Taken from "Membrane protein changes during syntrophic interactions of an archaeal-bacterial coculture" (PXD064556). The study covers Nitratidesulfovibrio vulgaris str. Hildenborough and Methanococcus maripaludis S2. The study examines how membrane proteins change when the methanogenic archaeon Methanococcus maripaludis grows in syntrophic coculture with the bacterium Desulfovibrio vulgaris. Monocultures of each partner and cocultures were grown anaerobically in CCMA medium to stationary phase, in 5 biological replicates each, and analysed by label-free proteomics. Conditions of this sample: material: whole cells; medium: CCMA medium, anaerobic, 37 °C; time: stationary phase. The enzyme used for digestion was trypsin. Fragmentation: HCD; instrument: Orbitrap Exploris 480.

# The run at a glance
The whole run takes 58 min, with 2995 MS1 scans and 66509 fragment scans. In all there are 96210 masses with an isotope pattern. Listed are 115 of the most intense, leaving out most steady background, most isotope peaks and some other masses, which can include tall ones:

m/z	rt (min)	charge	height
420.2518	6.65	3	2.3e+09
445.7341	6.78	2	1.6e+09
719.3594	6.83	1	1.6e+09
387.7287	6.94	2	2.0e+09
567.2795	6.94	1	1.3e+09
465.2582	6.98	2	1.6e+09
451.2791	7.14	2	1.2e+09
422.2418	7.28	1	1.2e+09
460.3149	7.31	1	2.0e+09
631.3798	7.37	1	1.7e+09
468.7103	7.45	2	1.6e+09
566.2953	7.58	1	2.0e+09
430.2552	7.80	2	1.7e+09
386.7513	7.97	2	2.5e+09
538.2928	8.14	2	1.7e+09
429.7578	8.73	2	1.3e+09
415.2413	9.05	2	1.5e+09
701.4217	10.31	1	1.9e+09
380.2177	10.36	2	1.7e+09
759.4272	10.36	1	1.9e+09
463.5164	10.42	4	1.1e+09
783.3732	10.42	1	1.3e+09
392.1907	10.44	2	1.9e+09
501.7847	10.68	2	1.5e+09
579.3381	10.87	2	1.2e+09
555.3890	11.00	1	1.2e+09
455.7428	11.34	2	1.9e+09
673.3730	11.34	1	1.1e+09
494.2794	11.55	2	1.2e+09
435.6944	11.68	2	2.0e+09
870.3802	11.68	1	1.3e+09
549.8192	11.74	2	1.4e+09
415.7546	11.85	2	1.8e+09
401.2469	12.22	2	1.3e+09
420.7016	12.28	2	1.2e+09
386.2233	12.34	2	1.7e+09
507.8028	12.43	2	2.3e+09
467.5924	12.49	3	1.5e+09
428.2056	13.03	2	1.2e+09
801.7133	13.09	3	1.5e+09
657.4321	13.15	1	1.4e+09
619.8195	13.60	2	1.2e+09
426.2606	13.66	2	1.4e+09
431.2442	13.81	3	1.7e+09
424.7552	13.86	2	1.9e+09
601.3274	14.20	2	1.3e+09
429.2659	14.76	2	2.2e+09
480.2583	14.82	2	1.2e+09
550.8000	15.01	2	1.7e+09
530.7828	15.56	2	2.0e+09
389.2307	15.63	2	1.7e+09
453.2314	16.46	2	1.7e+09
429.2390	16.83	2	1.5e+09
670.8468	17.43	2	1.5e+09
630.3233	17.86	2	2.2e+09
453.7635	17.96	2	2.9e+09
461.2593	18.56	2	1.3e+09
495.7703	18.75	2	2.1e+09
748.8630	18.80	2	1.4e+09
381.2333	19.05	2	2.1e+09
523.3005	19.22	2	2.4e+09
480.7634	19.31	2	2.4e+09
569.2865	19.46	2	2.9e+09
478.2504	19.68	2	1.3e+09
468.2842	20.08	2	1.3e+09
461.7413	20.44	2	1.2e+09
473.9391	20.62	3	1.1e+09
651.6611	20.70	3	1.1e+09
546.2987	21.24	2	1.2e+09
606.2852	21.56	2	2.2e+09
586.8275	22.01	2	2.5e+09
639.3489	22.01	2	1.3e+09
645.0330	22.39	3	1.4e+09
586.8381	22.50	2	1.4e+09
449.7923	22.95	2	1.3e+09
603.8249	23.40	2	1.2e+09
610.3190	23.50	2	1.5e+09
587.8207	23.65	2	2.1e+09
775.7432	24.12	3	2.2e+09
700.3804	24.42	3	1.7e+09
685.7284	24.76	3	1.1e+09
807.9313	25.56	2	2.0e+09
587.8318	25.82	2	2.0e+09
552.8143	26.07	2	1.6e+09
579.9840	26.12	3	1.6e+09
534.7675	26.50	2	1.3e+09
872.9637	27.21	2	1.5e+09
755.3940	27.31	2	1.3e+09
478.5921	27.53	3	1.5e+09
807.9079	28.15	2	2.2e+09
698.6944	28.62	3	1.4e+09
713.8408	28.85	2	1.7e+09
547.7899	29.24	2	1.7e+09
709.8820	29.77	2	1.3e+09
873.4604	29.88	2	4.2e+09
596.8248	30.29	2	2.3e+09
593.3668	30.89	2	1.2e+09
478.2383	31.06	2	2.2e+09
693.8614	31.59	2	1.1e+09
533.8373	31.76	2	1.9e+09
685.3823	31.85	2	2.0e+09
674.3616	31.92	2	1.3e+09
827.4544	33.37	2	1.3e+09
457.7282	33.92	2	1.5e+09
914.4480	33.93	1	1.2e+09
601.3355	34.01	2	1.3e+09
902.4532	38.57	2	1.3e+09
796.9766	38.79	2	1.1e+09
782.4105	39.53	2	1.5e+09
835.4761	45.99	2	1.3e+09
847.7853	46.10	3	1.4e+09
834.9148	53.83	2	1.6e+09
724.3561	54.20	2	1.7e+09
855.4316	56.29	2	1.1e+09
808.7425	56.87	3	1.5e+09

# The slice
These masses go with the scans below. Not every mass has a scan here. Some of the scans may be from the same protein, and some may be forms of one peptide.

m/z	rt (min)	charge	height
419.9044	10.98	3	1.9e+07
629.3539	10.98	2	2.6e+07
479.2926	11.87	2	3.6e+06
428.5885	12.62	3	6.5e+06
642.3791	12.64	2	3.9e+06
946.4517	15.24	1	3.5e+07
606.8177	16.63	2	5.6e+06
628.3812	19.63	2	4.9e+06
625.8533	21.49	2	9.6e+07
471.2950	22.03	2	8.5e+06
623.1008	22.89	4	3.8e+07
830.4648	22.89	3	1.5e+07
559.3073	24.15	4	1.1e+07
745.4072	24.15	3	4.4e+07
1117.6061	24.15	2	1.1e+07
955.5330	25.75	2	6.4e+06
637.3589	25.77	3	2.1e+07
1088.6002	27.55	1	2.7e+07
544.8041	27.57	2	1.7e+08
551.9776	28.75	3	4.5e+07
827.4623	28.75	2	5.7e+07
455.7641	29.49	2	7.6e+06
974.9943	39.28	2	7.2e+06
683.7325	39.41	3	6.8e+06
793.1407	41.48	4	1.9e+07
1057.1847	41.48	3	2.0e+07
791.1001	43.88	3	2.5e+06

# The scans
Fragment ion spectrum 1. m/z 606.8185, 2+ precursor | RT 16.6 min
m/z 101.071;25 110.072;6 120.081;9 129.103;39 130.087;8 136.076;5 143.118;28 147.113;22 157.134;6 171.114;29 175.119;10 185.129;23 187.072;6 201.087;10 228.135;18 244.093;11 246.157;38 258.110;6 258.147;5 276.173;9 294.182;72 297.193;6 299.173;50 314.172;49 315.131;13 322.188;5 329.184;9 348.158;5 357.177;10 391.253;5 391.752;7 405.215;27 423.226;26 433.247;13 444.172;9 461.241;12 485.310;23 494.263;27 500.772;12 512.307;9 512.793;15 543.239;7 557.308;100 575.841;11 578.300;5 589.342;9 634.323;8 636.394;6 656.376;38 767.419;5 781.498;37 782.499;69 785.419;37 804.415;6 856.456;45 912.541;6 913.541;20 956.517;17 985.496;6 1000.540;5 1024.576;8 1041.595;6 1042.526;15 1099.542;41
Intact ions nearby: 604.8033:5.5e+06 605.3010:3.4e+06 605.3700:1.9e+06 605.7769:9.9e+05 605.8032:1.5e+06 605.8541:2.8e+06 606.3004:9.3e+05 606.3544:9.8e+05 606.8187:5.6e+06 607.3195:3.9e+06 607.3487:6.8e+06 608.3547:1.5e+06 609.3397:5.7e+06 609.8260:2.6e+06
Identified fragments: y1 +R 175.119, y2 +A 246.157, y5 +PVD 557.308, y6 +V 656.376, y7 +E 785.419, y8 +A 856.456, y9 +E 985.496, y10 +G 1042.526, y11 +G 1099.542, b2 +IG 171.114, b3 +G 228.135, b4 +E 357.177, a2 143.118, a4 329.184, int. GGE 244.093, int. GEA 258.110, int. GGEA 315.131
Proposed sequence: IGGEAEVPVDAR (confidence 99%)
Source protein: HTH-type transcriptional regulatory protein TyrR (DVU_0569, Q72EK9, Nitratidesulfovibrio vulgaris)

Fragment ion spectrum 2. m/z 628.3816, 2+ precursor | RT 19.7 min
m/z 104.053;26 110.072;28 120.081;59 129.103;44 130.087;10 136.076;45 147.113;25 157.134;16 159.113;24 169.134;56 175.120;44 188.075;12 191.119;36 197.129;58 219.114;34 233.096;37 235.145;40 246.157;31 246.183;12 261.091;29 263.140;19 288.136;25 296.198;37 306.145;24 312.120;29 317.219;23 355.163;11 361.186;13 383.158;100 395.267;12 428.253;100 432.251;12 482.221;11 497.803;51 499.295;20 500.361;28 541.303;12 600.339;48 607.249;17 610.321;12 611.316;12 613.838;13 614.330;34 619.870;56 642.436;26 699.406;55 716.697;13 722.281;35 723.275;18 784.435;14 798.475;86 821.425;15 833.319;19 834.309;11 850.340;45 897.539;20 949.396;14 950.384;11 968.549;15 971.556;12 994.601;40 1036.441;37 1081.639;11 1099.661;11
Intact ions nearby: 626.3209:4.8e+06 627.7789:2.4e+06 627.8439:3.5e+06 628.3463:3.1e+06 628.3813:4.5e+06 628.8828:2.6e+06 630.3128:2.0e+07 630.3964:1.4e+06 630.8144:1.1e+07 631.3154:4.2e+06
Identified fragments: y1 +R 175.120, y6 642.436, y11 1099.661, b5 499.295, b6 +D 614.330, b8 +AV 784.435, b10 +IA 968.549, b11 +I 1081.639, parent-NH3^2 619.870
Proposed sequence: RVAATDAVIAIR (confidence 90%)
Source protein: HTH-type transcriptional regulatory protein TyrR (DVU_0569, Q72EK9, Nitratidesulfovibrio vulgaris)
Probably co-isolated: MEPVVVTAPPSK, 2+, precursor 627.85. Ions: y1 147.113, b2 261.091, y4 428.253, y6 600.339, y7 699.406, y8 798.475, y9 897.539, y10 994.601

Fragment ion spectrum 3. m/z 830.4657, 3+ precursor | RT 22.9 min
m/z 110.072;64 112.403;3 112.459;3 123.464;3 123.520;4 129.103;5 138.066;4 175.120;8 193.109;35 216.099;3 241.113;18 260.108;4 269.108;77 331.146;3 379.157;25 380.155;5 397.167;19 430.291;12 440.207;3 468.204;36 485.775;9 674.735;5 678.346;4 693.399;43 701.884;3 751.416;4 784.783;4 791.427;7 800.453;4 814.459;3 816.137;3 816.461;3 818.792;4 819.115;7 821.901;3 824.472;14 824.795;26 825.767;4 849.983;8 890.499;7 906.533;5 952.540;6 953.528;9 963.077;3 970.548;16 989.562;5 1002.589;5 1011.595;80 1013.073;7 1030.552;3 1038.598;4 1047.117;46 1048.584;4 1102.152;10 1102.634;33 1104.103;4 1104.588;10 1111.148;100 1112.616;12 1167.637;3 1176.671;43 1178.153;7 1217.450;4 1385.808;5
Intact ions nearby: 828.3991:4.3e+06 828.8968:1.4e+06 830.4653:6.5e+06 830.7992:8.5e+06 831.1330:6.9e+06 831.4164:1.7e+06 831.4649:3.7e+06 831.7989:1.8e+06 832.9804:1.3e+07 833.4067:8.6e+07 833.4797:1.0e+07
Identified fragments: y1 +R 175.120, y3 +RV 430.291, y9 970.548, y9^2 485.775, y13 1385.808, y13^2 693.399, y15^2 +VD 800.453, y16^2 +V 849.983, y17^2 +I 906.533, y18^2 +L 963.077, y19^2 +P 1011.595, y20^2 +A 1047.117, y21^2 +Q 1111.148, y22^2 +M 1176.671, y22^3 784.783, b2 +HM 269.108, b3 +Q 397.167, b4 +A 468.204, b6 +PL 678.346, b7 +I 791.427, b8 +V 890.499, b9 +V 989.562, b10 +D 1104.588, b20^2 1030.552, y9-H2O 952.540, y9-NH3 953.528, y19-H2O^2 1002.589, y20-NH3^2 1038.598, y21-H2O^2 1102.152, y21-NH3^2 1102.634, b3-H2O 379.157, b13-H2O^2 701.884, b14-H2O^2 751.416, a2 241.113, a4 440.207, parent-H2O^3 824.472, parent-NH3^3 824.795, int. MQ 260.108, int. MQA 331.146, Imm-H 110.072
Proposed sequence: HMQAPLIVVDKSTVPVGTADRVR (confidence 99%)
Source protein: UDP-glucose 6-dehydrogenase (ugd, Q72AT3, Nitratidesulfovibrio vulgaris)

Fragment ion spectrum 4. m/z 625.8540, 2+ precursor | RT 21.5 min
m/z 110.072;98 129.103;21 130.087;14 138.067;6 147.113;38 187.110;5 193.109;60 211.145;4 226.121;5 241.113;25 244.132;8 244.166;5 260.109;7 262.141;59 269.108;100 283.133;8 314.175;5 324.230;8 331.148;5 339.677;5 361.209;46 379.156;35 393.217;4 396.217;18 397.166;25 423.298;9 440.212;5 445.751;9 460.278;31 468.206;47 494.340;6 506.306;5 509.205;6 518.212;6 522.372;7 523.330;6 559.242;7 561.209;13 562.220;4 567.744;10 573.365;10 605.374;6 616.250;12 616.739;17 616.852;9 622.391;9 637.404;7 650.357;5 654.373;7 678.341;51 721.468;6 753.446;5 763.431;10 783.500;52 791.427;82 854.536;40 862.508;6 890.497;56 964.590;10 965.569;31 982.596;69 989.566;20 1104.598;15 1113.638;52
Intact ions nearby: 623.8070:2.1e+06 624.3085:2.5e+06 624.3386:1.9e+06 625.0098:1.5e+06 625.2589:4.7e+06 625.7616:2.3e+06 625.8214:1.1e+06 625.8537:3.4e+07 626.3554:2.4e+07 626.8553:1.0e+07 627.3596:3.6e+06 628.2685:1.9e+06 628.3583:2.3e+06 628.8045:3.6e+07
Relative to scan 3, this peptide measures about 1238.68 Da lighter. Recurring here: that scan's b2, b3, b4, b6, b7, b8, b9 and b10.
Identified fragments: y1 +K 147.113, y2 +D 262.141, y3 +V 361.209, y4 +V 460.278, y5 +I 573.365, y7 +PL 783.500, y8 +A 854.536, y9 +Q 982.596, y10 +M 1113.638, b2 +HM 269.108, b3 +Q 397.166, b4 +A 468.206, b5^2 +P 283.133, b6 +L 678.341, b6^2 339.677, b7 +I 791.427, b7^2 396.217, b8 +V 890.497, b8^2 445.751, b9 +V 989.566, b10 +D 1104.598, y1-H2O 129.103, y1-NH3 130.087, y2-H2O 244.132, y9-H2O 964.590, y9-NH3 965.569, b3-H2O 379.156, a2 241.113, a4 440.212, a7 763.431, parent-H2O^2 616.852, int. PL 211.145, int. MQ 260.109, int. VVD 314.175, int. PLI 324.230, int. PLIV 423.298, Imm-H 110.072
Proposed sequence: HMQAPLIVVDK (confidence 99%)
Source protein: UDP-glucose 6-dehydrogenase (ugd, Q72AT3, Nitratidesulfovibrio vulgaris)

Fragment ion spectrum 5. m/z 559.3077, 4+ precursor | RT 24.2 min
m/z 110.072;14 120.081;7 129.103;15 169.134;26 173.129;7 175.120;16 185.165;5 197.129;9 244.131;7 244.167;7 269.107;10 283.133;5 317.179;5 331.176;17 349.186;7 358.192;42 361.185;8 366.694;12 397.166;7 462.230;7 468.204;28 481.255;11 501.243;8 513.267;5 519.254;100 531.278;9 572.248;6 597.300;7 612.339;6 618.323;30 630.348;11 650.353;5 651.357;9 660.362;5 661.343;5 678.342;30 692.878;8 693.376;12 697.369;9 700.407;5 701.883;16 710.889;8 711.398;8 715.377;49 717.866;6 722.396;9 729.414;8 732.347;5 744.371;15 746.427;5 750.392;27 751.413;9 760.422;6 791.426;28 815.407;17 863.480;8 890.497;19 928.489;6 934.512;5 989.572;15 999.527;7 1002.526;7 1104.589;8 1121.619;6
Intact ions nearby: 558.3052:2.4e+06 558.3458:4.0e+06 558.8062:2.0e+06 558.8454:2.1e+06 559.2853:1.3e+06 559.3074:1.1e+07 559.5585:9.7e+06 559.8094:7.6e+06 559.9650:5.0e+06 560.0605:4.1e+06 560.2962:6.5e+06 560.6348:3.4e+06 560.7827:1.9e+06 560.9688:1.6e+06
Relative to scan 3, this peptide measures about 255.17 Da lighter. The peaks in common include scan 3's b3, b4, b6, b7, b8, b9, b10 and y1. Moved by the same mass, divided by the ion's charge: that scan's y9 to 715.377 (y7 here), y9^2 to 358.192 (y7^2 here), y16^2 to 722.396 (y14^2 here).
Identified fragments: y1 +R 175.120, y3 +AD 361.185, y4 +T 462.230, y5 +G 519.254, y6 +V 618.323, y7 +P 715.377, y7^2 358.192, y10 +STV 1002.526, y14^2 722.396, b2 +HM 269.107, b3 +Q 397.166, b4 +A 468.204, b5^2 +P 283.133, b6 +L 678.342, b7 +I 791.426, b8 +V 890.497, b9 +V 989.572, b10 +D 1104.589, b12^2 +KS 660.362, b13^2 +T 710.889, b14^2 +V 760.422, y5-H2O 501.243, y7-H2O 697.369, y7-H2O^2 349.186, b12-H2O^2 651.357, b13-H2O^2 701.883, b14-H2O^2 751.413, int. VP-CO 169.134, int. VP 197.129, int. DK 244.131, Imm-H 110.072
Proposed sequence: HMQAPLIVVDKSTVPVGTADR (confidence 99%)
Source protein: UDP-glucose 6-dehydrogenase (ugd, Q72AT3, Nitratidesulfovibrio vulgaris)

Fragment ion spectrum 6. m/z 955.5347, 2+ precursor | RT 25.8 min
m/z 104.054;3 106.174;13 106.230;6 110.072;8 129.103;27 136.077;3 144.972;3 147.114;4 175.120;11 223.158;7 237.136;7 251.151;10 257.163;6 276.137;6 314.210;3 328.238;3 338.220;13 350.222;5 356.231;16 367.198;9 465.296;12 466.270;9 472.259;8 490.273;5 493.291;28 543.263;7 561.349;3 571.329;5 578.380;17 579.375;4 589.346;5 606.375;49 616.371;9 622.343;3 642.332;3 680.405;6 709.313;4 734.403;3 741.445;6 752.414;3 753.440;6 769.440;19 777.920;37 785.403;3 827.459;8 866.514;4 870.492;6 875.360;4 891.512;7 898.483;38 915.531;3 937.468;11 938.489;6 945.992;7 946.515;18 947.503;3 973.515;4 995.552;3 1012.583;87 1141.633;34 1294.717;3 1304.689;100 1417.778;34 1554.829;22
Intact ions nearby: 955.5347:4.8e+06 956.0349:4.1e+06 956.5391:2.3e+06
Identified fragments: y1 +R 175.120, y8 915.531, y9 +P 1012.583, y10 +E 1141.633, y11 +Y 1304.689, y12 +I 1417.778, y13 +H 1554.829, y13^2 777.920, y14^2 +V 827.459, y15^2 +K 891.512, b3 +AGK 257.163, b4 +V 356.231, b5 +H 493.291, b6 +I 606.375, b7 +Y 769.440, b8 +E 898.483, y9-NH3 995.552, b4-H2O 338.220, b6-NH3 589.346, b7-NH3 752.414, a4 328.238, a5 465.296, a6 578.380, a7 741.445, a8 870.492, int. HI-CO 223.158, int. VH 237.136, int. HI 251.151, int. TLV 314.210, int. VHI 350.222, int. HIYE 543.263, Imm-H 110.072, Imm-Y 136.077
Proposed sequence: AGKVHIYEPGLETLVQR (confidence 99%)
Source protein: UDP-glucose 6-dehydrogenase (ugd, Q72AT3, Nitratidesulfovibrio vulgaris)

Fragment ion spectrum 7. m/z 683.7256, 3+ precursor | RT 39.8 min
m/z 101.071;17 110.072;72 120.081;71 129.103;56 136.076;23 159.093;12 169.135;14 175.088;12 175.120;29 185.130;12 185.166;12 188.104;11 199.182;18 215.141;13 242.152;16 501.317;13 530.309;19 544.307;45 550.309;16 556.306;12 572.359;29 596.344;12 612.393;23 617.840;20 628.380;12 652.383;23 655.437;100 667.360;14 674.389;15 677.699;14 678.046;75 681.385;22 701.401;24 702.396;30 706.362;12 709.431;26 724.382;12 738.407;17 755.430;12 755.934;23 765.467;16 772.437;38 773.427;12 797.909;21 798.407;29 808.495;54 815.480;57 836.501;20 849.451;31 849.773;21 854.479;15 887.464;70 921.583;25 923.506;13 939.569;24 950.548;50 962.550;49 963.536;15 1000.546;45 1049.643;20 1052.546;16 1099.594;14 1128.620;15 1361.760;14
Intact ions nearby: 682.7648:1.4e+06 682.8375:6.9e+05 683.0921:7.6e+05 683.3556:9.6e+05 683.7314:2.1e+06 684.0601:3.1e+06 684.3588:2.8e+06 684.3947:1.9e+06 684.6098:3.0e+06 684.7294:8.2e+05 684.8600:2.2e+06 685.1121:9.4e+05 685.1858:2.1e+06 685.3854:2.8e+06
Identified fragments: y1 +R 175.120, y6 702.396, y7 +L 815.480, y8 +F 962.550, y9^2 +H 550.309, y13^2 755.934, b6 652.383, b7 +L 765.467, b8 +A 836.501, b9 +N 950.548, b10^2 +H 544.307, b11^2 +F 617.840, b12^2 +L 674.389, b13^2 +Q 738.407, parent-NH3^3 678.046, Imm-Q 101.071, Imm-H 110.072, Imm-F 120.081
Proposed sequence: RGDIPLLANHFLQQLASR (confidence 90%)
Source protein: HTH-type transcriptional regulatory protein TyrR (DVU_0569, Q72EK9, Nitratidesulfovibrio vulgaris)
Probably co-isolated: KLPAGEIVLQLDAEANVLR, 3+, precursor 683.73. Ions: y4 501.317, y5 572.359, b6 596.344, y6 701.401, b7 709.431, y7 772.437, b8 808.495, y8 887.464, b9 921.583, y9 1000.546, b10 1049.643

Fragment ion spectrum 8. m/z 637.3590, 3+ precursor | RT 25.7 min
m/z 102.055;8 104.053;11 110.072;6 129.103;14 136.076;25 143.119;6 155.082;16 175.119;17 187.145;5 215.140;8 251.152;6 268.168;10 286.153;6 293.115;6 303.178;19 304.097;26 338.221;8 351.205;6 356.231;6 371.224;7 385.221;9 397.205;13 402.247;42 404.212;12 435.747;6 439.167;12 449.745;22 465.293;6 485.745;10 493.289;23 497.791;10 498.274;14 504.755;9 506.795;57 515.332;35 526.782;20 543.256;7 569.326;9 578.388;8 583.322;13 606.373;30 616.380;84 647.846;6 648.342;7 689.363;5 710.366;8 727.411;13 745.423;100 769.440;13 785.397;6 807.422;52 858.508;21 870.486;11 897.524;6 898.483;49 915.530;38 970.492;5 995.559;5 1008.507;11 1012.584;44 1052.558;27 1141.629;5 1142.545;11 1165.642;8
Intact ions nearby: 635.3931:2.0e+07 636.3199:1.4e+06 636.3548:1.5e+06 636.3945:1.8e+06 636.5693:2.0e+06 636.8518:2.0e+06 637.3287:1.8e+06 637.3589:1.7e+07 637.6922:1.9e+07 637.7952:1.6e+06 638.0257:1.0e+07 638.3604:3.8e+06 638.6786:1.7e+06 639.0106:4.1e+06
Same neutral mass as scan 6, in a different charge state and at about the same time. Shared peaks include that scan's b5, b6, b7, b8, y1, y8, y9 and y10.
Identified fragments: y1 +R 175.119, y2 +Q 303.178, y3 +V 402.247, y4 +L 515.332, y5 +T 616.380, y6 +E 745.423, y7 +L 858.508, y8 +G 915.530, y9 +P 1012.584, y9^2 506.795, y10 +E 1141.629, b4 356.231, b5 +H 493.289, b6 +I 606.373, b7 +Y 769.440, b7^2 385.221, b8 +E 898.483, b8^2 449.745, b9^2 +P 498.274, b10 +G 1052.558, b10^2 526.782, b11 +L 1165.642, b11^2 583.322, b12^2 +E 647.846, y2-NH3 286.153, y6-H2O 727.411, y8-H2O 897.524, y9-NH3 995.559, y9-H2O^2 497.791, b4-H2O 338.221, b13-H2O^2 689.363, a5 465.293, a8 870.486, int. PG 155.082, int. TL-CO 187.145, int. TL 215.140, int. HI 251.152, int. PGL 268.168, int. YE 293.115, int. HIYE 543.256, Imm-E 102.055, Imm-H 110.072, Imm-Y 136.076, b12^2 isotope 648.342
Proposed sequence: AGKVHIYEPGLETLVQR (confidence 99%)
Source protein: UDP-glucose 6-dehydrogenase (ugd, Q72AT3, Nitratidesulfovibrio vulgaris)

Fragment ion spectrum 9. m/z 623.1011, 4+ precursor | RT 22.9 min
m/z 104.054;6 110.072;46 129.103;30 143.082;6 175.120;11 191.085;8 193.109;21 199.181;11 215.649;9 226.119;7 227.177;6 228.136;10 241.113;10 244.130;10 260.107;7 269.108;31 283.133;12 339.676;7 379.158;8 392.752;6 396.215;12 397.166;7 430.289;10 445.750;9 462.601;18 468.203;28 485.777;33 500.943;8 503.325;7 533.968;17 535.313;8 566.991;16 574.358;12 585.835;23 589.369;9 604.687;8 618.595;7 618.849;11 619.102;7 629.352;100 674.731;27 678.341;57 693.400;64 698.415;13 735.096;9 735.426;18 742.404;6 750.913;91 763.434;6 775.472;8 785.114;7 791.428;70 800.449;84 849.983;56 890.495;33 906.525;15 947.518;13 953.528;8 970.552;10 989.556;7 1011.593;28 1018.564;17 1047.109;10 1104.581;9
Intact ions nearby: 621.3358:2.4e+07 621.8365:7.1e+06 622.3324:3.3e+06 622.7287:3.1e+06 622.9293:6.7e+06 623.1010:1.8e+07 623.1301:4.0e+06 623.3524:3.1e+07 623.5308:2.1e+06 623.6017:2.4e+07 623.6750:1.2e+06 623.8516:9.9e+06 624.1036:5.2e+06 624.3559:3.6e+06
Same neutral mass as scan 3, at another charge and at about the same time. The peaks in common include scan 3's y9, y9^2, y13^2, y15^2, y16^2, y17^2, y19^2 and y20^2.
Identified fragments: y1 +R 175.120, y3 +RV 430.289, y3^2 215.649, y9 970.552, y9^2 485.777, y10^2 +V 535.313, y11^2 +T 585.835, y12^2 +S 629.352, y13^2 +K 693.400, y13^3 462.601, y14^2 +D 750.913, y14^3 500.943, y15^2 +V 800.449, y15^3 533.968, y16^2 +V 849.983, y16^3 566.991, y17^2 +I 906.525, y17^3 604.687, y19^2 +PL 1011.593, y19^3 674.731, y20^2 +A 1047.109, y20^3 698.415, b2 +HM 269.108, b3 +Q 397.166, b4 +A 468.203, b5^2 +P 283.133, b6 +L 678.341, b6^2 339.676, b7 +I 791.428, b7^2 396.215, b8 +V 890.495, b8^2 445.750, b9 +V 989.556, b10 +D 1104.581, y9-NH3 953.528, y14-NH3^2 742.404, b3-H2O 379.158, a2 241.113, a7 763.434, parent-H2O^4 618.595, parent-NH3^4 618.849, int. LI-CO 199.181, int. LI 227.177, int. DK 244.130, int. MQ 260.107, Imm-M 104.054, Imm-H 110.072, parent-NH3^4 isotope 619.102
Proposed sequence: HMQAPLIVVDKSTVPVGTADRVR (confidence 99%)
Source protein: UDP-glucose 6-dehydrogenase (ugd, Q72AT3, Nitratidesulfovibrio vulgaris)

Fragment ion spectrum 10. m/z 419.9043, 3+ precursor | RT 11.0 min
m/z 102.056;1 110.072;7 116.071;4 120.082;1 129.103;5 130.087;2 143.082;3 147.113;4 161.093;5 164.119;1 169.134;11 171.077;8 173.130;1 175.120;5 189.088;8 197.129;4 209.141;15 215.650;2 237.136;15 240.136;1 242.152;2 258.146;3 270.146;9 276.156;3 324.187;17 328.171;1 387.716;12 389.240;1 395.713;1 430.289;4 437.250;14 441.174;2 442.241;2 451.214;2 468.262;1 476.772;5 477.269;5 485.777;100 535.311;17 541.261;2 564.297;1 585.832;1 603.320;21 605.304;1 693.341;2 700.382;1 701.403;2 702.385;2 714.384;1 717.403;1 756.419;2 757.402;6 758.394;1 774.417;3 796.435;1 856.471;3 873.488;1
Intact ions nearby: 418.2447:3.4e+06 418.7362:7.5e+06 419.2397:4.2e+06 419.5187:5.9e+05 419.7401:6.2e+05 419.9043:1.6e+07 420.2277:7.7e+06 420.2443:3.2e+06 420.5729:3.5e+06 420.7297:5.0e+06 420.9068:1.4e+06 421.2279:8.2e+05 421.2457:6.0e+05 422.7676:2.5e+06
Relative to scan 3, the neutral mass is about 1231.68 Da lighter. The peaks in common include that scan's y1, y3 and y9^2.
Identified fragments: y1 +R 175.120, y3 +RV 430.289, y3^2 215.650, y6 +TAD 717.403, y7 +G 774.417, y7^2 387.716, y8 +V 873.488, y8^2 437.250, y9^2 +P 485.777, y9^3 324.187, y10^2 +V 535.311, y11^2 +T 585.832, b2 +ST 189.088, y6-NH3 700.382, y7-H2O 756.419, y7-NH3 757.402, y8-NH3 856.471, y9-H2O^2 476.772, y9-NH3^2 477.269, b2-H2O 171.077, b3-H2O 270.146, a2 161.093, int. VP-CO 169.134, int. VP 197.129, int. VGT-H2O 240.136, int. VGT 258.146, int. ADRV 442.241, int. PVGTAD 541.261
Proposed sequence: STVPVGTADRVR (confidence 99%)
Source protein: UDP-glucose 6-dehydrogenase (ugd, Q72AT3, Nitratidesulfovibrio vulgaris)

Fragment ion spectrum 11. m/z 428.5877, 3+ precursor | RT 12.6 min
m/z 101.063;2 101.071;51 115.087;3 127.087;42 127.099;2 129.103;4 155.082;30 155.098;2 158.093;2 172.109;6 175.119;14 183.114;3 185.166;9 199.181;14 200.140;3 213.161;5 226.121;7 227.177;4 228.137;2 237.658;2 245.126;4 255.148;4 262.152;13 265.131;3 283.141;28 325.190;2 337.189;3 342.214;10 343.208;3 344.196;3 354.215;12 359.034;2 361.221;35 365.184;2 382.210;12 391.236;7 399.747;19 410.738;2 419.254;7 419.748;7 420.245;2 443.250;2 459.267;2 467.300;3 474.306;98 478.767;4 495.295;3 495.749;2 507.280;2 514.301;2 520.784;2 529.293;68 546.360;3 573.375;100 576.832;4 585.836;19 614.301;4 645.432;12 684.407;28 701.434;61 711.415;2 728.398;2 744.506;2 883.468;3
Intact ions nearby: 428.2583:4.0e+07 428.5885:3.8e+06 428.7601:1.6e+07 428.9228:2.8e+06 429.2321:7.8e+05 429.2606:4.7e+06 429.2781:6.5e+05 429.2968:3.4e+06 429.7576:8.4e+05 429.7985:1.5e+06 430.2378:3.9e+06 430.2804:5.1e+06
Identified fragments: y1 +R 175.119, y4 +PLE 514.301, y7^2 +TNR 443.250, y8^2 +A 478.767, y9^2 +T 529.293, y10^2 +I 585.836, b2 +II 227.177, y1-NH3 158.093, y9-NH3^2 520.784, y10-H2O^2 576.832, a2 199.181
Proposed sequence: IITATNRPLER (confidence 99%)
Source protein: HTH-type transcriptional regulatory protein TyrR (DVU_0569, Q72EK9, Nitratidesulfovibrio vulgaris)
Probably co-isolated: GPQVIVSR, 2+, precursor 428.26. Ions: b2 155.082, y2 262.152, b3 283.141, y3 361.221, b4 382.210, y4 474.306, b5 495.295, y5 573.375, y6 701.434

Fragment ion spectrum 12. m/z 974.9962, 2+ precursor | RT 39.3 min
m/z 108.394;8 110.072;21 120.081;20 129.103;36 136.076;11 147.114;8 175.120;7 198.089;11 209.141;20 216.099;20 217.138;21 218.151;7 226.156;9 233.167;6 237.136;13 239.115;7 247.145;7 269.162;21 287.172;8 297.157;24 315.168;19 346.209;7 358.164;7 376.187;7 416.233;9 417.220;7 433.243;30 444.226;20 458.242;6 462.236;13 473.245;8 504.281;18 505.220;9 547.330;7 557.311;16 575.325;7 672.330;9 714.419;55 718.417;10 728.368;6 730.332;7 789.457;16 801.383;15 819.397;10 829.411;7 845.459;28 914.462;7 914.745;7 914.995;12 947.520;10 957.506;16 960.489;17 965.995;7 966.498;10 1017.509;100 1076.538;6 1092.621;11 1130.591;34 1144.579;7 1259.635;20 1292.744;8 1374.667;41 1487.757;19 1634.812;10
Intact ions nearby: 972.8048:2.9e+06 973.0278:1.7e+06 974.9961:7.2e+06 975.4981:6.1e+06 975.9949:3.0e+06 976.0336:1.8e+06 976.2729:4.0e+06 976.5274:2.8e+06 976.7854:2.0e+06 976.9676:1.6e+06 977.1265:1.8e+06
Identified fragments: y1 +K 147.114, y2 +A 218.151, y3 +Q 346.209, y4 +S 433.243, y5 +A 504.281, y7 +PL 714.419, y8 +M 845.459, y9 +D 960.489, y10 +G 1017.509, y11 +I 1130.591, y12 +E 1259.635, y13 +D 1374.667, y14 +L 1487.757, y15 +F 1634.812, b3 +GGT 216.099, b4 +V 315.168, b5 +F 462.236, b6 +L 575.325, b8 +DE 819.397, y1-H2O 129.103, b3-H2O 198.089, b4-H2O 297.157, b5-H2O 444.226, b6-H2O 557.311, b8-H2O 801.383, b9-H2O 914.462, a4 287.172, a6 547.330, parent-H2O^2 965.995, int. VF 247.145, int. LDE 358.164, int. FLD 376.187, Imm-F 120.081, parent-H2O^2 isotope 966.498
Proposed sequence: GGTVFLDEIGDMPLASQAK (confidence 99%)
Source protein: HTH-type transcriptional regulatory protein TyrR (DVU_0569, Q72EK9, Nitratidesulfovibrio vulgaris)

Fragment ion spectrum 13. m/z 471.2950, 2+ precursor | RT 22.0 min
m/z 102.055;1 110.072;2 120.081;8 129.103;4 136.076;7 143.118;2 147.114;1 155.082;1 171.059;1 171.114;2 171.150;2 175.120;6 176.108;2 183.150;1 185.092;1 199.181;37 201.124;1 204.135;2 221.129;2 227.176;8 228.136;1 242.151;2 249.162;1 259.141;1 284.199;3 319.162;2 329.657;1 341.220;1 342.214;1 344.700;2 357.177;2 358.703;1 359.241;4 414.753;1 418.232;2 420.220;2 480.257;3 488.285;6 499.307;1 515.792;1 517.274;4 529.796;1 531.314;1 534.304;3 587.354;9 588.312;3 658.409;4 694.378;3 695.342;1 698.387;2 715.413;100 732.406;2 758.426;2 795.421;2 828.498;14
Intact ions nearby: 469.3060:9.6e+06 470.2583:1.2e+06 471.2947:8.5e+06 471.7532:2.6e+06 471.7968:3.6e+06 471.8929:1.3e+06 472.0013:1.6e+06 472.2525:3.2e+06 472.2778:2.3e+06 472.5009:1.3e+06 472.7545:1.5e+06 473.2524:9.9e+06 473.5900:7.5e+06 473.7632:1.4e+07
Identified fragments: y1 +R 175.120, y3 +IA 359.241, y4 +E 488.285, y5 +V 587.354, y7 +GA 715.413, y8 +I 828.498, y8^2 414.753, b2 +II 227.176, b3 +G 284.199, y3-NH3 342.214, y7-NH3 698.387, a2 199.181, int. IG-CO 143.118, int. IG 171.114, int. GAV 228.136, int. IGA 242.151, int. IGAV 341.220, int. GAVE 357.177, Imm-E 102.055
Proposed sequence: IIGAVEIAR (confidence 99%)
Source protein: HTH-type transcriptional regulatory protein TyrR (DVU_0569, Q72EK9, Nitratidesulfovibrio vulgaris)
Probably co-isolated: FTYIVDGK, 2+, precursor 471.75. Ions: y1 147.114, y2 204.135, y3 319.162, y4 418.232, y5 531.314, y6 694.378

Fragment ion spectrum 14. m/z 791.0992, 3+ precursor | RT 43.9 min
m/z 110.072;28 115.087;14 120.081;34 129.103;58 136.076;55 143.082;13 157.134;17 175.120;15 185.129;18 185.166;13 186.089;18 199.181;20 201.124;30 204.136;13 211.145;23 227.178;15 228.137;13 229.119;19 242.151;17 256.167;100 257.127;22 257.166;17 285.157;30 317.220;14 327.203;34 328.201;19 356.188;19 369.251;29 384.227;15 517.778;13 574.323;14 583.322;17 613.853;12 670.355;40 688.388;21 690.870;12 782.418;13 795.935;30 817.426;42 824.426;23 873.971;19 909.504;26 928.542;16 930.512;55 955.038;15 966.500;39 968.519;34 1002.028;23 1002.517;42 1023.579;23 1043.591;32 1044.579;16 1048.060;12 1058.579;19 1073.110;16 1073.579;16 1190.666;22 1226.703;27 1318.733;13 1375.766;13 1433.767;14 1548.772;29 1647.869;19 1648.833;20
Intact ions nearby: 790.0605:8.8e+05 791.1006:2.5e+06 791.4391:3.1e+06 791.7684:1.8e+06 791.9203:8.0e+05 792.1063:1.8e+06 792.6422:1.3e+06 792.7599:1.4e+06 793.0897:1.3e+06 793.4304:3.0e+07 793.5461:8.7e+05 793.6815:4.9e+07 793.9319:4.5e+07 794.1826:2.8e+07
Identified fragments: y2 +GK 204.136, y3 +L 317.220, y5 +HE 583.322, y6 +S 670.355, y7 +F 817.426, y8 +L 930.512, y9 +I 1043.591, y10 +F 1190.666, y11 +Q 1318.733, y12 +D 1433.767, y13 +D 1548.772, y14 +V 1647.869, y14^2 824.426, y15^2 +V 873.971, y18^2 +GGA 966.500, y19^2 +A 1002.028, y20^2 +L 1058.579, b2 +AA 143.082, b3 +I 256.167, b4 +L 369.251, y1-H2O 129.103, a2 115.087, int. AI-CO 157.134, int. AI 185.129, int. AGG 186.089, int. IL-CO 199.181, int. IL 227.178, int. GAV 228.137, int. LAG 242.151, int. AGGA 257.127, int. GGAV 285.157, int. GAVV 327.203, Imm-H 110.072, Imm-F 120.081
Proposed sequence: AAILAGGAVVDDQFILFSHELGK (confidence 99%)
Source protein: HTH-type transcriptional regulatory protein TyrR (DVU_0569, Q72EK9, Nitratidesulfovibrio vulgaris)

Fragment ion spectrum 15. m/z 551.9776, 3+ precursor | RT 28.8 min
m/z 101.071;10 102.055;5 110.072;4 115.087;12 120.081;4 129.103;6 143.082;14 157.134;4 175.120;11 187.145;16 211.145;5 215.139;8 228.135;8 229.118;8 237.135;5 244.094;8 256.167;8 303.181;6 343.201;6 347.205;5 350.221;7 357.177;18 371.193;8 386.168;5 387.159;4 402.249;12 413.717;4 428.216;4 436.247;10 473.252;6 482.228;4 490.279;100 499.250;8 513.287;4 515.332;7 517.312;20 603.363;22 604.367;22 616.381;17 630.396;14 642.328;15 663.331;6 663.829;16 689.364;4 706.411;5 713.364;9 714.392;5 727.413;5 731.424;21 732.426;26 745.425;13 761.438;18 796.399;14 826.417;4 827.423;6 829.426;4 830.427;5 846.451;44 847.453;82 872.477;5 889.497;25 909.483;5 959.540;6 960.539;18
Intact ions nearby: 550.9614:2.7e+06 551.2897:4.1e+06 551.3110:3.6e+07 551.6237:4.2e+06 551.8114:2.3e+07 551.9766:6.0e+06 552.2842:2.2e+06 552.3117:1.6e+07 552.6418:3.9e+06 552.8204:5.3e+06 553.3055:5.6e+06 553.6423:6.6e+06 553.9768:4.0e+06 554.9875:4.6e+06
Relative to scan 6, the neutral mass is about 256.14 Da lighter. Shared peaks include that scan's y1. Moved by the same mass: that scan's b7 to 513.287 (b4 here), b8 to 642.328 (b5 here).
Identified fragments: y1 +R 175.120, y2 +Q 303.181, y3 +V 402.249, y4 +L 515.332, y5 +T 616.381, y6 +E 745.425, b2 +VH 237.135, b3 +I 350.221, b4 +Y 513.287, b5 +E 642.328, b7 +PG 796.399, b8 +L 909.483, y6-H2O 727.413, Imm-Q 101.071, Imm-E 102.055, Imm-H 110.072
Proposed sequence: VHIYEPGLETLVQR (confidence 90%)
Source protein: UDP-glucose 6-dehydrogenase (ugd, Q72AT3, Nitratidesulfovibrio vulgaris)
Probably co-isolated: AAIDQIPAFR, 2+, precursor 551.31. Ions: b2 143.082, b3 256.167, b4 371.193, y4 490.279, b5 499.250, y5 603.363, y6 731.424, y7 846.451, y8 959.540

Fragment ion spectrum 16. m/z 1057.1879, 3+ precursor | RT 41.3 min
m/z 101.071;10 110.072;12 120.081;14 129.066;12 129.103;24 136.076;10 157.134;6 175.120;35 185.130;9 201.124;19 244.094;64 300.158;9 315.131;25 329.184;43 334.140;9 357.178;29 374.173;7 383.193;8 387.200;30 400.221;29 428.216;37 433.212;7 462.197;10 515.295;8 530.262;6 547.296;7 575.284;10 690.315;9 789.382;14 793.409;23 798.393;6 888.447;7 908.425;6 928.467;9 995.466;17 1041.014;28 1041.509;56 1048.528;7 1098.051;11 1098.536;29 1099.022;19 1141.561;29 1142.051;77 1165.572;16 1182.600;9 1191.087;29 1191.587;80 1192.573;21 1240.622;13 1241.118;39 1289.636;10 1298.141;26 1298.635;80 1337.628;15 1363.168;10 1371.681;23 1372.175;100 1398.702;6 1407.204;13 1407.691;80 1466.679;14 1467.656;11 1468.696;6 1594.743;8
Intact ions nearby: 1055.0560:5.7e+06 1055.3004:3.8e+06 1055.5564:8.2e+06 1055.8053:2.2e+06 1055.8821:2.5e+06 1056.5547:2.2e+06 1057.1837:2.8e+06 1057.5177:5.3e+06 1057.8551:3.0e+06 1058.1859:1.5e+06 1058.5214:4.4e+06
Identified fragments: y1 +R 175.120, y3 +PD 387.200, y4 +K 515.295, y6 +FM 793.409, y7 +D 908.425, y8 +S 995.466, y10 +AV 1165.572, y12 +GD 1337.628, y13 +E 1466.679, y14 +K 1594.743, y18^2 1041.014, y19^2 +N 1098.051, y20^2 +S 1141.561, y21^2 +V 1191.087, y22^2 +V 1240.622, y23^2 +D 1298.141, y24^2 +F 1371.681, y25^2 +A 1407.204, b2 +GA 129.066, b3 +D 244.094, b4 +I 357.178, b5 +A 428.216, b6 +F 575.284, b7 +D 690.315, b8 +V 789.382, b9 +V 888.447, y23-NH3^2 1289.636, y24-NH3^2 1363.168, a2 101.071, a4 329.184, a5 400.221, int. ADI 300.158, int. AFD 334.140, int. PEF 374.173, int. AFDV 433.212, Imm-F 120.081, y18^2 isotope 1041.509, y21^2 isotope 1191.587, y22^2 isotope 1241.118
Proposed sequence: GADIAFDVVSNPEFLKEGDAVSDFMKPDR (confidence 99%)
Source protein: UDP-glucose 6-dehydrogenase (ugd, Q72AT3, Nitratidesulfovibrio vulgaris)

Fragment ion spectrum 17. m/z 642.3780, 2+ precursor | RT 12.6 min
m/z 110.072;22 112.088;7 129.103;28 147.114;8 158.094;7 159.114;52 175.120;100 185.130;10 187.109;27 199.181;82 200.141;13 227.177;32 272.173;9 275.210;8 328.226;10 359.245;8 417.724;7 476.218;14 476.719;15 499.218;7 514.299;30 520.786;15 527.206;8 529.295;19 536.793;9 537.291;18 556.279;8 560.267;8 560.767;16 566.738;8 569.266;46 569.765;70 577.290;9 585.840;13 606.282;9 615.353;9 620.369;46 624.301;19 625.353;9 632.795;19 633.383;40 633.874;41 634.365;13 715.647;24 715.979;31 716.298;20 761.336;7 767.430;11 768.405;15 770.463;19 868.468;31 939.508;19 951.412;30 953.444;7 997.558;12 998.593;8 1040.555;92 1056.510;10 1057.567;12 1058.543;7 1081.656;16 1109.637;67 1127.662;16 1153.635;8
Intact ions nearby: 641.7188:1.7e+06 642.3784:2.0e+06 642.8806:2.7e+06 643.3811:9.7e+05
Same neutral mass as scan 11, at another charge and at about the same time. The peaks in common include that scan's b2, y1, y4, y9^2 and y10^2.
Identified fragments: y1 +R 175.120, y4 +PLE 514.299, y9 1057.567, y9^2 529.295, y10^2 +I 585.840, b2 +II 227.177, b3 +T 328.226, b7 770.463, b10 +PLE 1109.637, y1-NH3 158.094, y6-NH3 767.430, y7-NH3 868.468, y8-NH3 939.508, y9-NH3 1040.555, y9-NH3^2 520.786, y10-NH3 1153.635, a2 199.181, parent-H2O^2 633.383, parent-NH3^2 633.874, Imm-R-NH3 112.088
Proposed sequence: IITATNRPLER (confidence 99%)
Source protein: HTH-type transcriptional regulatory protein TyrR (DVU_0569, Q72EK9, Nitratidesulfovibrio vulgaris)

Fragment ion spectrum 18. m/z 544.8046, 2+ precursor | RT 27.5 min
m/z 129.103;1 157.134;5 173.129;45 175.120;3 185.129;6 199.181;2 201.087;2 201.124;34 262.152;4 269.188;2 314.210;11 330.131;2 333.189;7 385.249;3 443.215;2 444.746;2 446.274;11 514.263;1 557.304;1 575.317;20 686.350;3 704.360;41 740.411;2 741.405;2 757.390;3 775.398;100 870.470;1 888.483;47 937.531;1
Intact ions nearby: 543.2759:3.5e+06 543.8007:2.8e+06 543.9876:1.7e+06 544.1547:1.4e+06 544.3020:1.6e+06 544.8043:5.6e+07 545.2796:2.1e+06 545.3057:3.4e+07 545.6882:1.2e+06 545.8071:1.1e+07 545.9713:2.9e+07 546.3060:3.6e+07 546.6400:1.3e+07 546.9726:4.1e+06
Identified fragments: y1 +R 175.120, y2 +S 262.152, y3 +A 333.189, y4 +L 446.274, y5 +E 575.317, y6 +E 704.360, y7 +A 775.398, y8 +I 888.483, y8^2 444.746, b2 +SL 201.124, b3 +I 314.210, b4 +A 385.249, y5-H2O 557.304, y6-H2O 686.350, y7-H2O 757.390, y8-H2O 870.470, a2 173.129, int. IA-CO 157.134, int. IA 185.129, int. AE 201.087, int. AEE 330.131, int. IAEE 443.215
Proposed sequence: SLIAEELASR (confidence 99%)
Source protein: UDP-glucose 6-dehydrogenase (ugd, Q72AT3, Nitratidesulfovibrio vulgaris)

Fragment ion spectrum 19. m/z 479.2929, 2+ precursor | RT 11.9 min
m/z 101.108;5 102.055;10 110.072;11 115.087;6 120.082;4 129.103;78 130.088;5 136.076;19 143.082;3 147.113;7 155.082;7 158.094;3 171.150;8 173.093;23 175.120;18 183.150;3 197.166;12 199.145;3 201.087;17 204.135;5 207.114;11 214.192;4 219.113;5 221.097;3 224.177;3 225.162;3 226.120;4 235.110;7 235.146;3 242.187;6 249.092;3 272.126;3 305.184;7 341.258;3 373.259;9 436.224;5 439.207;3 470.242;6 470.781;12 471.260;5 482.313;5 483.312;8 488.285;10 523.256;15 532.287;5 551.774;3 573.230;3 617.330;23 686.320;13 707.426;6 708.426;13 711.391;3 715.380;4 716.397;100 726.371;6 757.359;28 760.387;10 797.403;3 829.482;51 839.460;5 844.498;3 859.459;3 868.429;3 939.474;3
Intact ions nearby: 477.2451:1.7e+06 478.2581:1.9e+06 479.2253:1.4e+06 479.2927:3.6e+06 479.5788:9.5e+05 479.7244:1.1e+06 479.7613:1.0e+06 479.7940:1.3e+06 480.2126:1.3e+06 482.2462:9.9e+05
Identified fragments: y1 +R 175.120, y3 +VV 373.259, y4 +D 488.285, y5 +E 617.330, y6 +V 716.397, y7 +I 829.482, b2 +KI 242.187, b3 +V 341.258, y1-NH3 158.094, y4-NH3 471.260, b2-H2O 224.177, b2-NH3 225.162, a1 101.108, a2 214.192, parent-NH3^2 470.781, Imm-E 102.055
Proposed sequence: KIVEDVVR (confidence 99%)
Source protein: HTH-type transcriptional regulatory protein TyrR (DVU_0569, Q72EK9, Nitratidesulfovibrio vulgaris)
Probably co-isolated: AEAYSMTGK, 2+, precursor 479.22. Ions: y1 147.113, b2 201.087, y2 204.135, b3 272.126, y3 305.184, y4 436.224, y5 523.256, y6 686.320, y7 757.359

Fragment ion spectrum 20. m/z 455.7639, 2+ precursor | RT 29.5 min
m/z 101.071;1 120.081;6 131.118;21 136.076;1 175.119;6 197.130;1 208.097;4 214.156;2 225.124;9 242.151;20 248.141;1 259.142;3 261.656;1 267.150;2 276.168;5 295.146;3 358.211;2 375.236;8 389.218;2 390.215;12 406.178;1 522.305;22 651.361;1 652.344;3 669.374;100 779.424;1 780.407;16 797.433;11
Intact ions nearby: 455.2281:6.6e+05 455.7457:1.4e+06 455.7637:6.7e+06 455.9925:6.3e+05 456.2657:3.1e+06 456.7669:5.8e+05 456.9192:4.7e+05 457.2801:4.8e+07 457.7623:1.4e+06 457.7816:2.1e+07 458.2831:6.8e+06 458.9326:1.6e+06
Identified fragments: y1 +R 175.119, y2 +T 276.168, y3 +V 375.236, y4 +F 522.305, y4^2 261.656, y5 +F 669.374, y6 +Q 797.433, b2 +LQ 242.151, b3 +F 389.218, y2-NH3 259.142, y3-NH3 358.211, y5-H2O 651.361, y5-NH3 652.344, y6-H2O 779.424, y6-NH3 780.407, y6-H2O^2 390.215, b2-NH3 225.124, a2 214.156, int. FF-CO 267.150, int. FF 295.146, Imm-Q 101.071, Imm-F 120.081
Proposed sequence: LQFFVTR (confidence 99%)
Source protein: HTH-type transcriptional regulatory protein TyrR (DVU_0569, Q72EK9, Nitratidesulfovibrio vulgaris)

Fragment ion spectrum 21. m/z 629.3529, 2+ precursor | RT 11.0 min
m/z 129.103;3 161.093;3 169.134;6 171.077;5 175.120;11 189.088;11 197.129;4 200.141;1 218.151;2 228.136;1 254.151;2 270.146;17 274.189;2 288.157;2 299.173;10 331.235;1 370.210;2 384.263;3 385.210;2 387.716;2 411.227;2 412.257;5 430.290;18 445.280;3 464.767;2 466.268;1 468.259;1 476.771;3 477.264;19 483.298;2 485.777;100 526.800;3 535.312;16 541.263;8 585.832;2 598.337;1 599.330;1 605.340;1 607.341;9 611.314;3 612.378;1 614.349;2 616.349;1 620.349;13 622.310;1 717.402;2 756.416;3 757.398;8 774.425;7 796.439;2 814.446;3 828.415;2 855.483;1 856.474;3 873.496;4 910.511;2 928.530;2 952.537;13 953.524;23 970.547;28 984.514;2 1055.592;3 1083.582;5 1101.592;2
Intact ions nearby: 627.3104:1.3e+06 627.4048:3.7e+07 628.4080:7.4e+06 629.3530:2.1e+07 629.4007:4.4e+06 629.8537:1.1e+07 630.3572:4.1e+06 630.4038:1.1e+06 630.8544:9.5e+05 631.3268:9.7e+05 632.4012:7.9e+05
The same neutral mass as scan 10, in a different charge state and at about the same time. Recurring here: scan 10's y3, y6, y7, y7^2, y8, y9^2, y10^2 and y11^2.
Identified fragments: y1 +R 175.120, y2 +V 274.189, y3 +R 430.290, y5 +AD 616.349, y6 +T 717.402, y7 +G 774.425, y7^2 387.716, y8 +V 873.496, y9 +P 970.547, y9^2 485.777, y10^2 +V 535.312, y11^2 +T 585.832, b2 +ST 189.088, b3 +V 288.157, b4 +P 385.210, b9 828.415, b10 +R 984.514, b11 +V 1083.582, y5-NH3 599.330, y7-H2O 756.416, y7-NH3 757.398, y8-H2O 855.483, y8-NH3 856.474, y9-H2O 952.537, y9-NH3 953.524, y9-H2O^2 476.771, y9-NH3^2 477.264, y10-NH3^2 526.800, b2-H2O 171.077, b3-H2O 270.146, b5-H2O 466.268, a2 161.093, a11 1055.592, parent-H2O^2 620.349, int. VP-CO 169.134, int. VP 197.129, int. PVG 254.151, int. PVGTAD 541.263
Proposed sequence: STVPVGTADRVR (confidence 99%)
Source protein: UDP-glucose 6-dehydrogenase (ugd, Q72AT3, Nitratidesulfovibrio vulgaris)

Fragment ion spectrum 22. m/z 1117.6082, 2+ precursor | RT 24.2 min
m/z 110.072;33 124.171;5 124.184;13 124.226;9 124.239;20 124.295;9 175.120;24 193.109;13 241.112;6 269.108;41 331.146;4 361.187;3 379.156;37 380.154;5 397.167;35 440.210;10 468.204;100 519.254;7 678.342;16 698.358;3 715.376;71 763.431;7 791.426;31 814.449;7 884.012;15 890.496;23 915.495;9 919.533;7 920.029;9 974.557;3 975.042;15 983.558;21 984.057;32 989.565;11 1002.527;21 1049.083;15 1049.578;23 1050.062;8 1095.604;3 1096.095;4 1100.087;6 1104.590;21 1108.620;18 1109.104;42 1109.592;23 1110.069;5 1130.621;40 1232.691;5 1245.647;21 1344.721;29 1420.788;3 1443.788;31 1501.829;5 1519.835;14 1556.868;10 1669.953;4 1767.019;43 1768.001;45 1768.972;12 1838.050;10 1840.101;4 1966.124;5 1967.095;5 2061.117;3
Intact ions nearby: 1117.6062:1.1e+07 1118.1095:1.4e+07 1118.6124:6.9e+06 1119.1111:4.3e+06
The same neutral mass as scan 5, at another charge and at about the same time. Recurring here: that scan's b8, b9, b10, y1, y3, y5, y7 and y10.
Identified fragments: y1 +R 175.120, y3 +AD 361.187, y5 +GT 519.254, y7 +PV 715.376, y8 +V 814.449, y9 +T 915.495, y10 +S 1002.527, y11 +K 1130.621, y12 +D 1245.647, y13 +V 1344.721, y14 +V 1443.788, y15 +I 1556.868, y16 +L 1669.953, y17 +P 1767.019, y17^2 884.012, y18 +A 1838.050, y18^2 919.533, y19 +Q 1966.124, y19^2 983.558, y20^2 +M 1049.083, b2 +HM 269.108, b3 +Q 397.167, b4 +A 468.204, b6 +PL 678.342, b7 +I 791.426, b8 +V 890.496, b9 +V 989.565, b10 +D 1104.590, b11 +K 1232.691, b14 +STV 1519.835, y7-NH3 698.358, y19-H2O^2 974.557, y19-NH3^2 975.042, b3-H2O 379.156, b14-H2O 1501.829, a2 241.112, a4 440.210, a7 763.431, parent-NH3^2 1109.104, int. MQA 331.146, Imm-H 110.072, y18^2 isotope 920.029, y19^2 isotope 984.057, y20^2 isotope 1049.578
Proposed sequence: HMQAPLIVVDKSTVPVGTADR (confidence 99%)
Source protein: UDP-glucose 6-dehydrogenase (ugd, Q72AT3, Nitratidesulfovibrio vulgaris)

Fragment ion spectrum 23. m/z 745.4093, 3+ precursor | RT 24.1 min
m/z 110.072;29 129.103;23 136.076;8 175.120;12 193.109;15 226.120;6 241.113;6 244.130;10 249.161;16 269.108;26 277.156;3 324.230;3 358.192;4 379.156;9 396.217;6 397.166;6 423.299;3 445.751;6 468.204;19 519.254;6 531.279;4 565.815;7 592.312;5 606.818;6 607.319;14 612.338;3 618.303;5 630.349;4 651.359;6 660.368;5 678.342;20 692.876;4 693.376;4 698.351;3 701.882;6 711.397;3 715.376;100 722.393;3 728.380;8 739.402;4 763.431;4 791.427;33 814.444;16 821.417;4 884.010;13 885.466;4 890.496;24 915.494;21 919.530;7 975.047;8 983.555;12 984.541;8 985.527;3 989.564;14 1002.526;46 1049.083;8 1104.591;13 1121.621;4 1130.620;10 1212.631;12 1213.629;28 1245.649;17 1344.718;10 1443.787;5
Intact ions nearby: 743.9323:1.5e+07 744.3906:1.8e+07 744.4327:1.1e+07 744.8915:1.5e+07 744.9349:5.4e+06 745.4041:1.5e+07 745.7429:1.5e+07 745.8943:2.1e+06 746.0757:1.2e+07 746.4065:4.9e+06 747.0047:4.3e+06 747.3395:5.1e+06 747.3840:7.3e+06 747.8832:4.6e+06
Same neutral mass as scan 22, at another charge and at about the same time. Recurring here: that scan's y11, y12, y13, y14, y17^2, y18^2, y19^2 and y20^2.
Identified fragments: y1 +R 175.120, y5 519.254, y7 +PV 715.376, y7^2 358.192, y8 +V 814.444, y9 +T 915.494, y10 +S 1002.526, y11 +K 1130.620, y11^2 565.815, y12 +D 1245.649, y13 +V 1344.718, y14 +V 1443.787, y14^2 722.393, y17^2 +PLI 884.010, y18^2 +A 919.530, y19^2 +Q 983.555, y20^2 +M 1049.083, b2 +HM 269.108, b3 +Q 397.166, b4 +A 468.204, b6 +PL 678.342, b7 +I 791.427, b7^2 396.217, b8 +V 890.496, b8^2 445.751, b9 +V 989.564, b10 +D 1104.591, b12^2 +KS 660.368, y7-NH3 698.351, y19-NH3^2 975.047, b3-H2O 379.156, b12-H2O^2 651.359, b13-H2O^2 701.882, a2 241.113, a7 763.431, parent-H2O^3 739.402, int. DK 244.130, int. PLI 324.230, int. PLIV 423.299, Imm-H 110.072
Proposed sequence: HMQAPLIVVDKSTVPVGTADR (confidence 99%)
Source protein: UDP-glucose 6-dehydrogenase (ugd, Q72AT3, Nitratidesulfovibrio vulgaris)

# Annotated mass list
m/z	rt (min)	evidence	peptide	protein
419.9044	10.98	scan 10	STVPVGTADRVR	ugd
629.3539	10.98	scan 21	STVPVGTADRVR	ugd
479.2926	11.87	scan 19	KIVEDVVR	HTH-type transcriptional regulatory protein TyrR (Q72EK9)
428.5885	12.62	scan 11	IITATNRPLER	HTH-type transcriptional regulatory protein TyrR (Q72EK9)
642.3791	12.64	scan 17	IITATNRPLER	HTH-type transcriptional regulatory protein TyrR (Q72EK9)
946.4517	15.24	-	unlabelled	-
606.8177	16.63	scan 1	IGGEAEVPVDAR	HTH-type transcriptional regulatory protein TyrR (Q72EK9)
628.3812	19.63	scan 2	RVAATDAVIAIR	HTH-type transcriptional regulatory protein TyrR (Q72EK9)
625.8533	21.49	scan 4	HMQAPLIVVDK	ugd
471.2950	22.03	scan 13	IIGAVEIAR	HTH-type transcriptional regulatory protein TyrR (Q72EK9)
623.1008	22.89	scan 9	HMQAPLIVVDKSTVPVGTADRVR	ugd
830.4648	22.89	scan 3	HMQAPLIVVDKSTVPVGTADRVR	ugd
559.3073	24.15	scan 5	HMQAPLIVVDKSTVPVGTADR	ugd
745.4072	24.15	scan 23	HMQAPLIVVDKSTVPVGTADR	ugd
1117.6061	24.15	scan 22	HMQAPLIVVDKSTVPVGTADR	ugd
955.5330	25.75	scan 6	AGKVHIYEPGLETLVQR	ugd
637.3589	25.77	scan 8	AGKVHIYEPGLETLVQR	ugd
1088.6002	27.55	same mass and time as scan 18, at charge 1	SLIAEELASR	ugd
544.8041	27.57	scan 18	SLIAEELASR	ugd
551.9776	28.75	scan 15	VHIYEPGLETLVQR	ugd
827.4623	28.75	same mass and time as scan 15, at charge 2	VHIYEPGLETLVQR	ugd
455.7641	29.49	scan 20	LQFFVTR	HTH-type transcriptional regulatory protein TyrR (Q72EK9)
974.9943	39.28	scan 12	GGTVFLDEIGDMPLASQAK	HTH-type transcriptional regulatory protein TyrR (Q72EK9)
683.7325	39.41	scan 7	RGDIPLLANHFLQQLASR	HTH-type transcriptional regulatory protein TyrR (Q72EK9)
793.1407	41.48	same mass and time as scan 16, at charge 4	GADIAFDVVSNPEFLKEGDAVSDFMKPDR	ugd
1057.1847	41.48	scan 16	GADIAFDVVSNPEFLKEGDAVSDFMKPDR	ugd
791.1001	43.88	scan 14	AAILAGGAVVDDQFILFSHELGK	HTH-type transcriptional regulatory protein TyrR (Q72EK9)

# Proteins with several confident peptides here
- Scans 1, 2, 7, 11, 12, 13, 14, 17, 19 and 20: 9 peptides of HTH-type transcriptional regulatory protein TyrR (DVU_0569, Q72EK9, Nitratidesulfovibrio vulgaris). These scans cover residues 163-169, 179-187, 226-237, 303-321, 334-356, 385-402, 437-459 and 487-494 of its 526 residues.
- Scans 3, 4, 5, 6, 8, 9, 10, 15, 16, 18, 21, 22 and 23: 8 peptides of UDP-glucose 6-dehydrogenase (ugd, Q72AT3, Nitratidesulfovibrio vulgaris). These scans cover residues 41-57 and 109-170 of its 445 residues.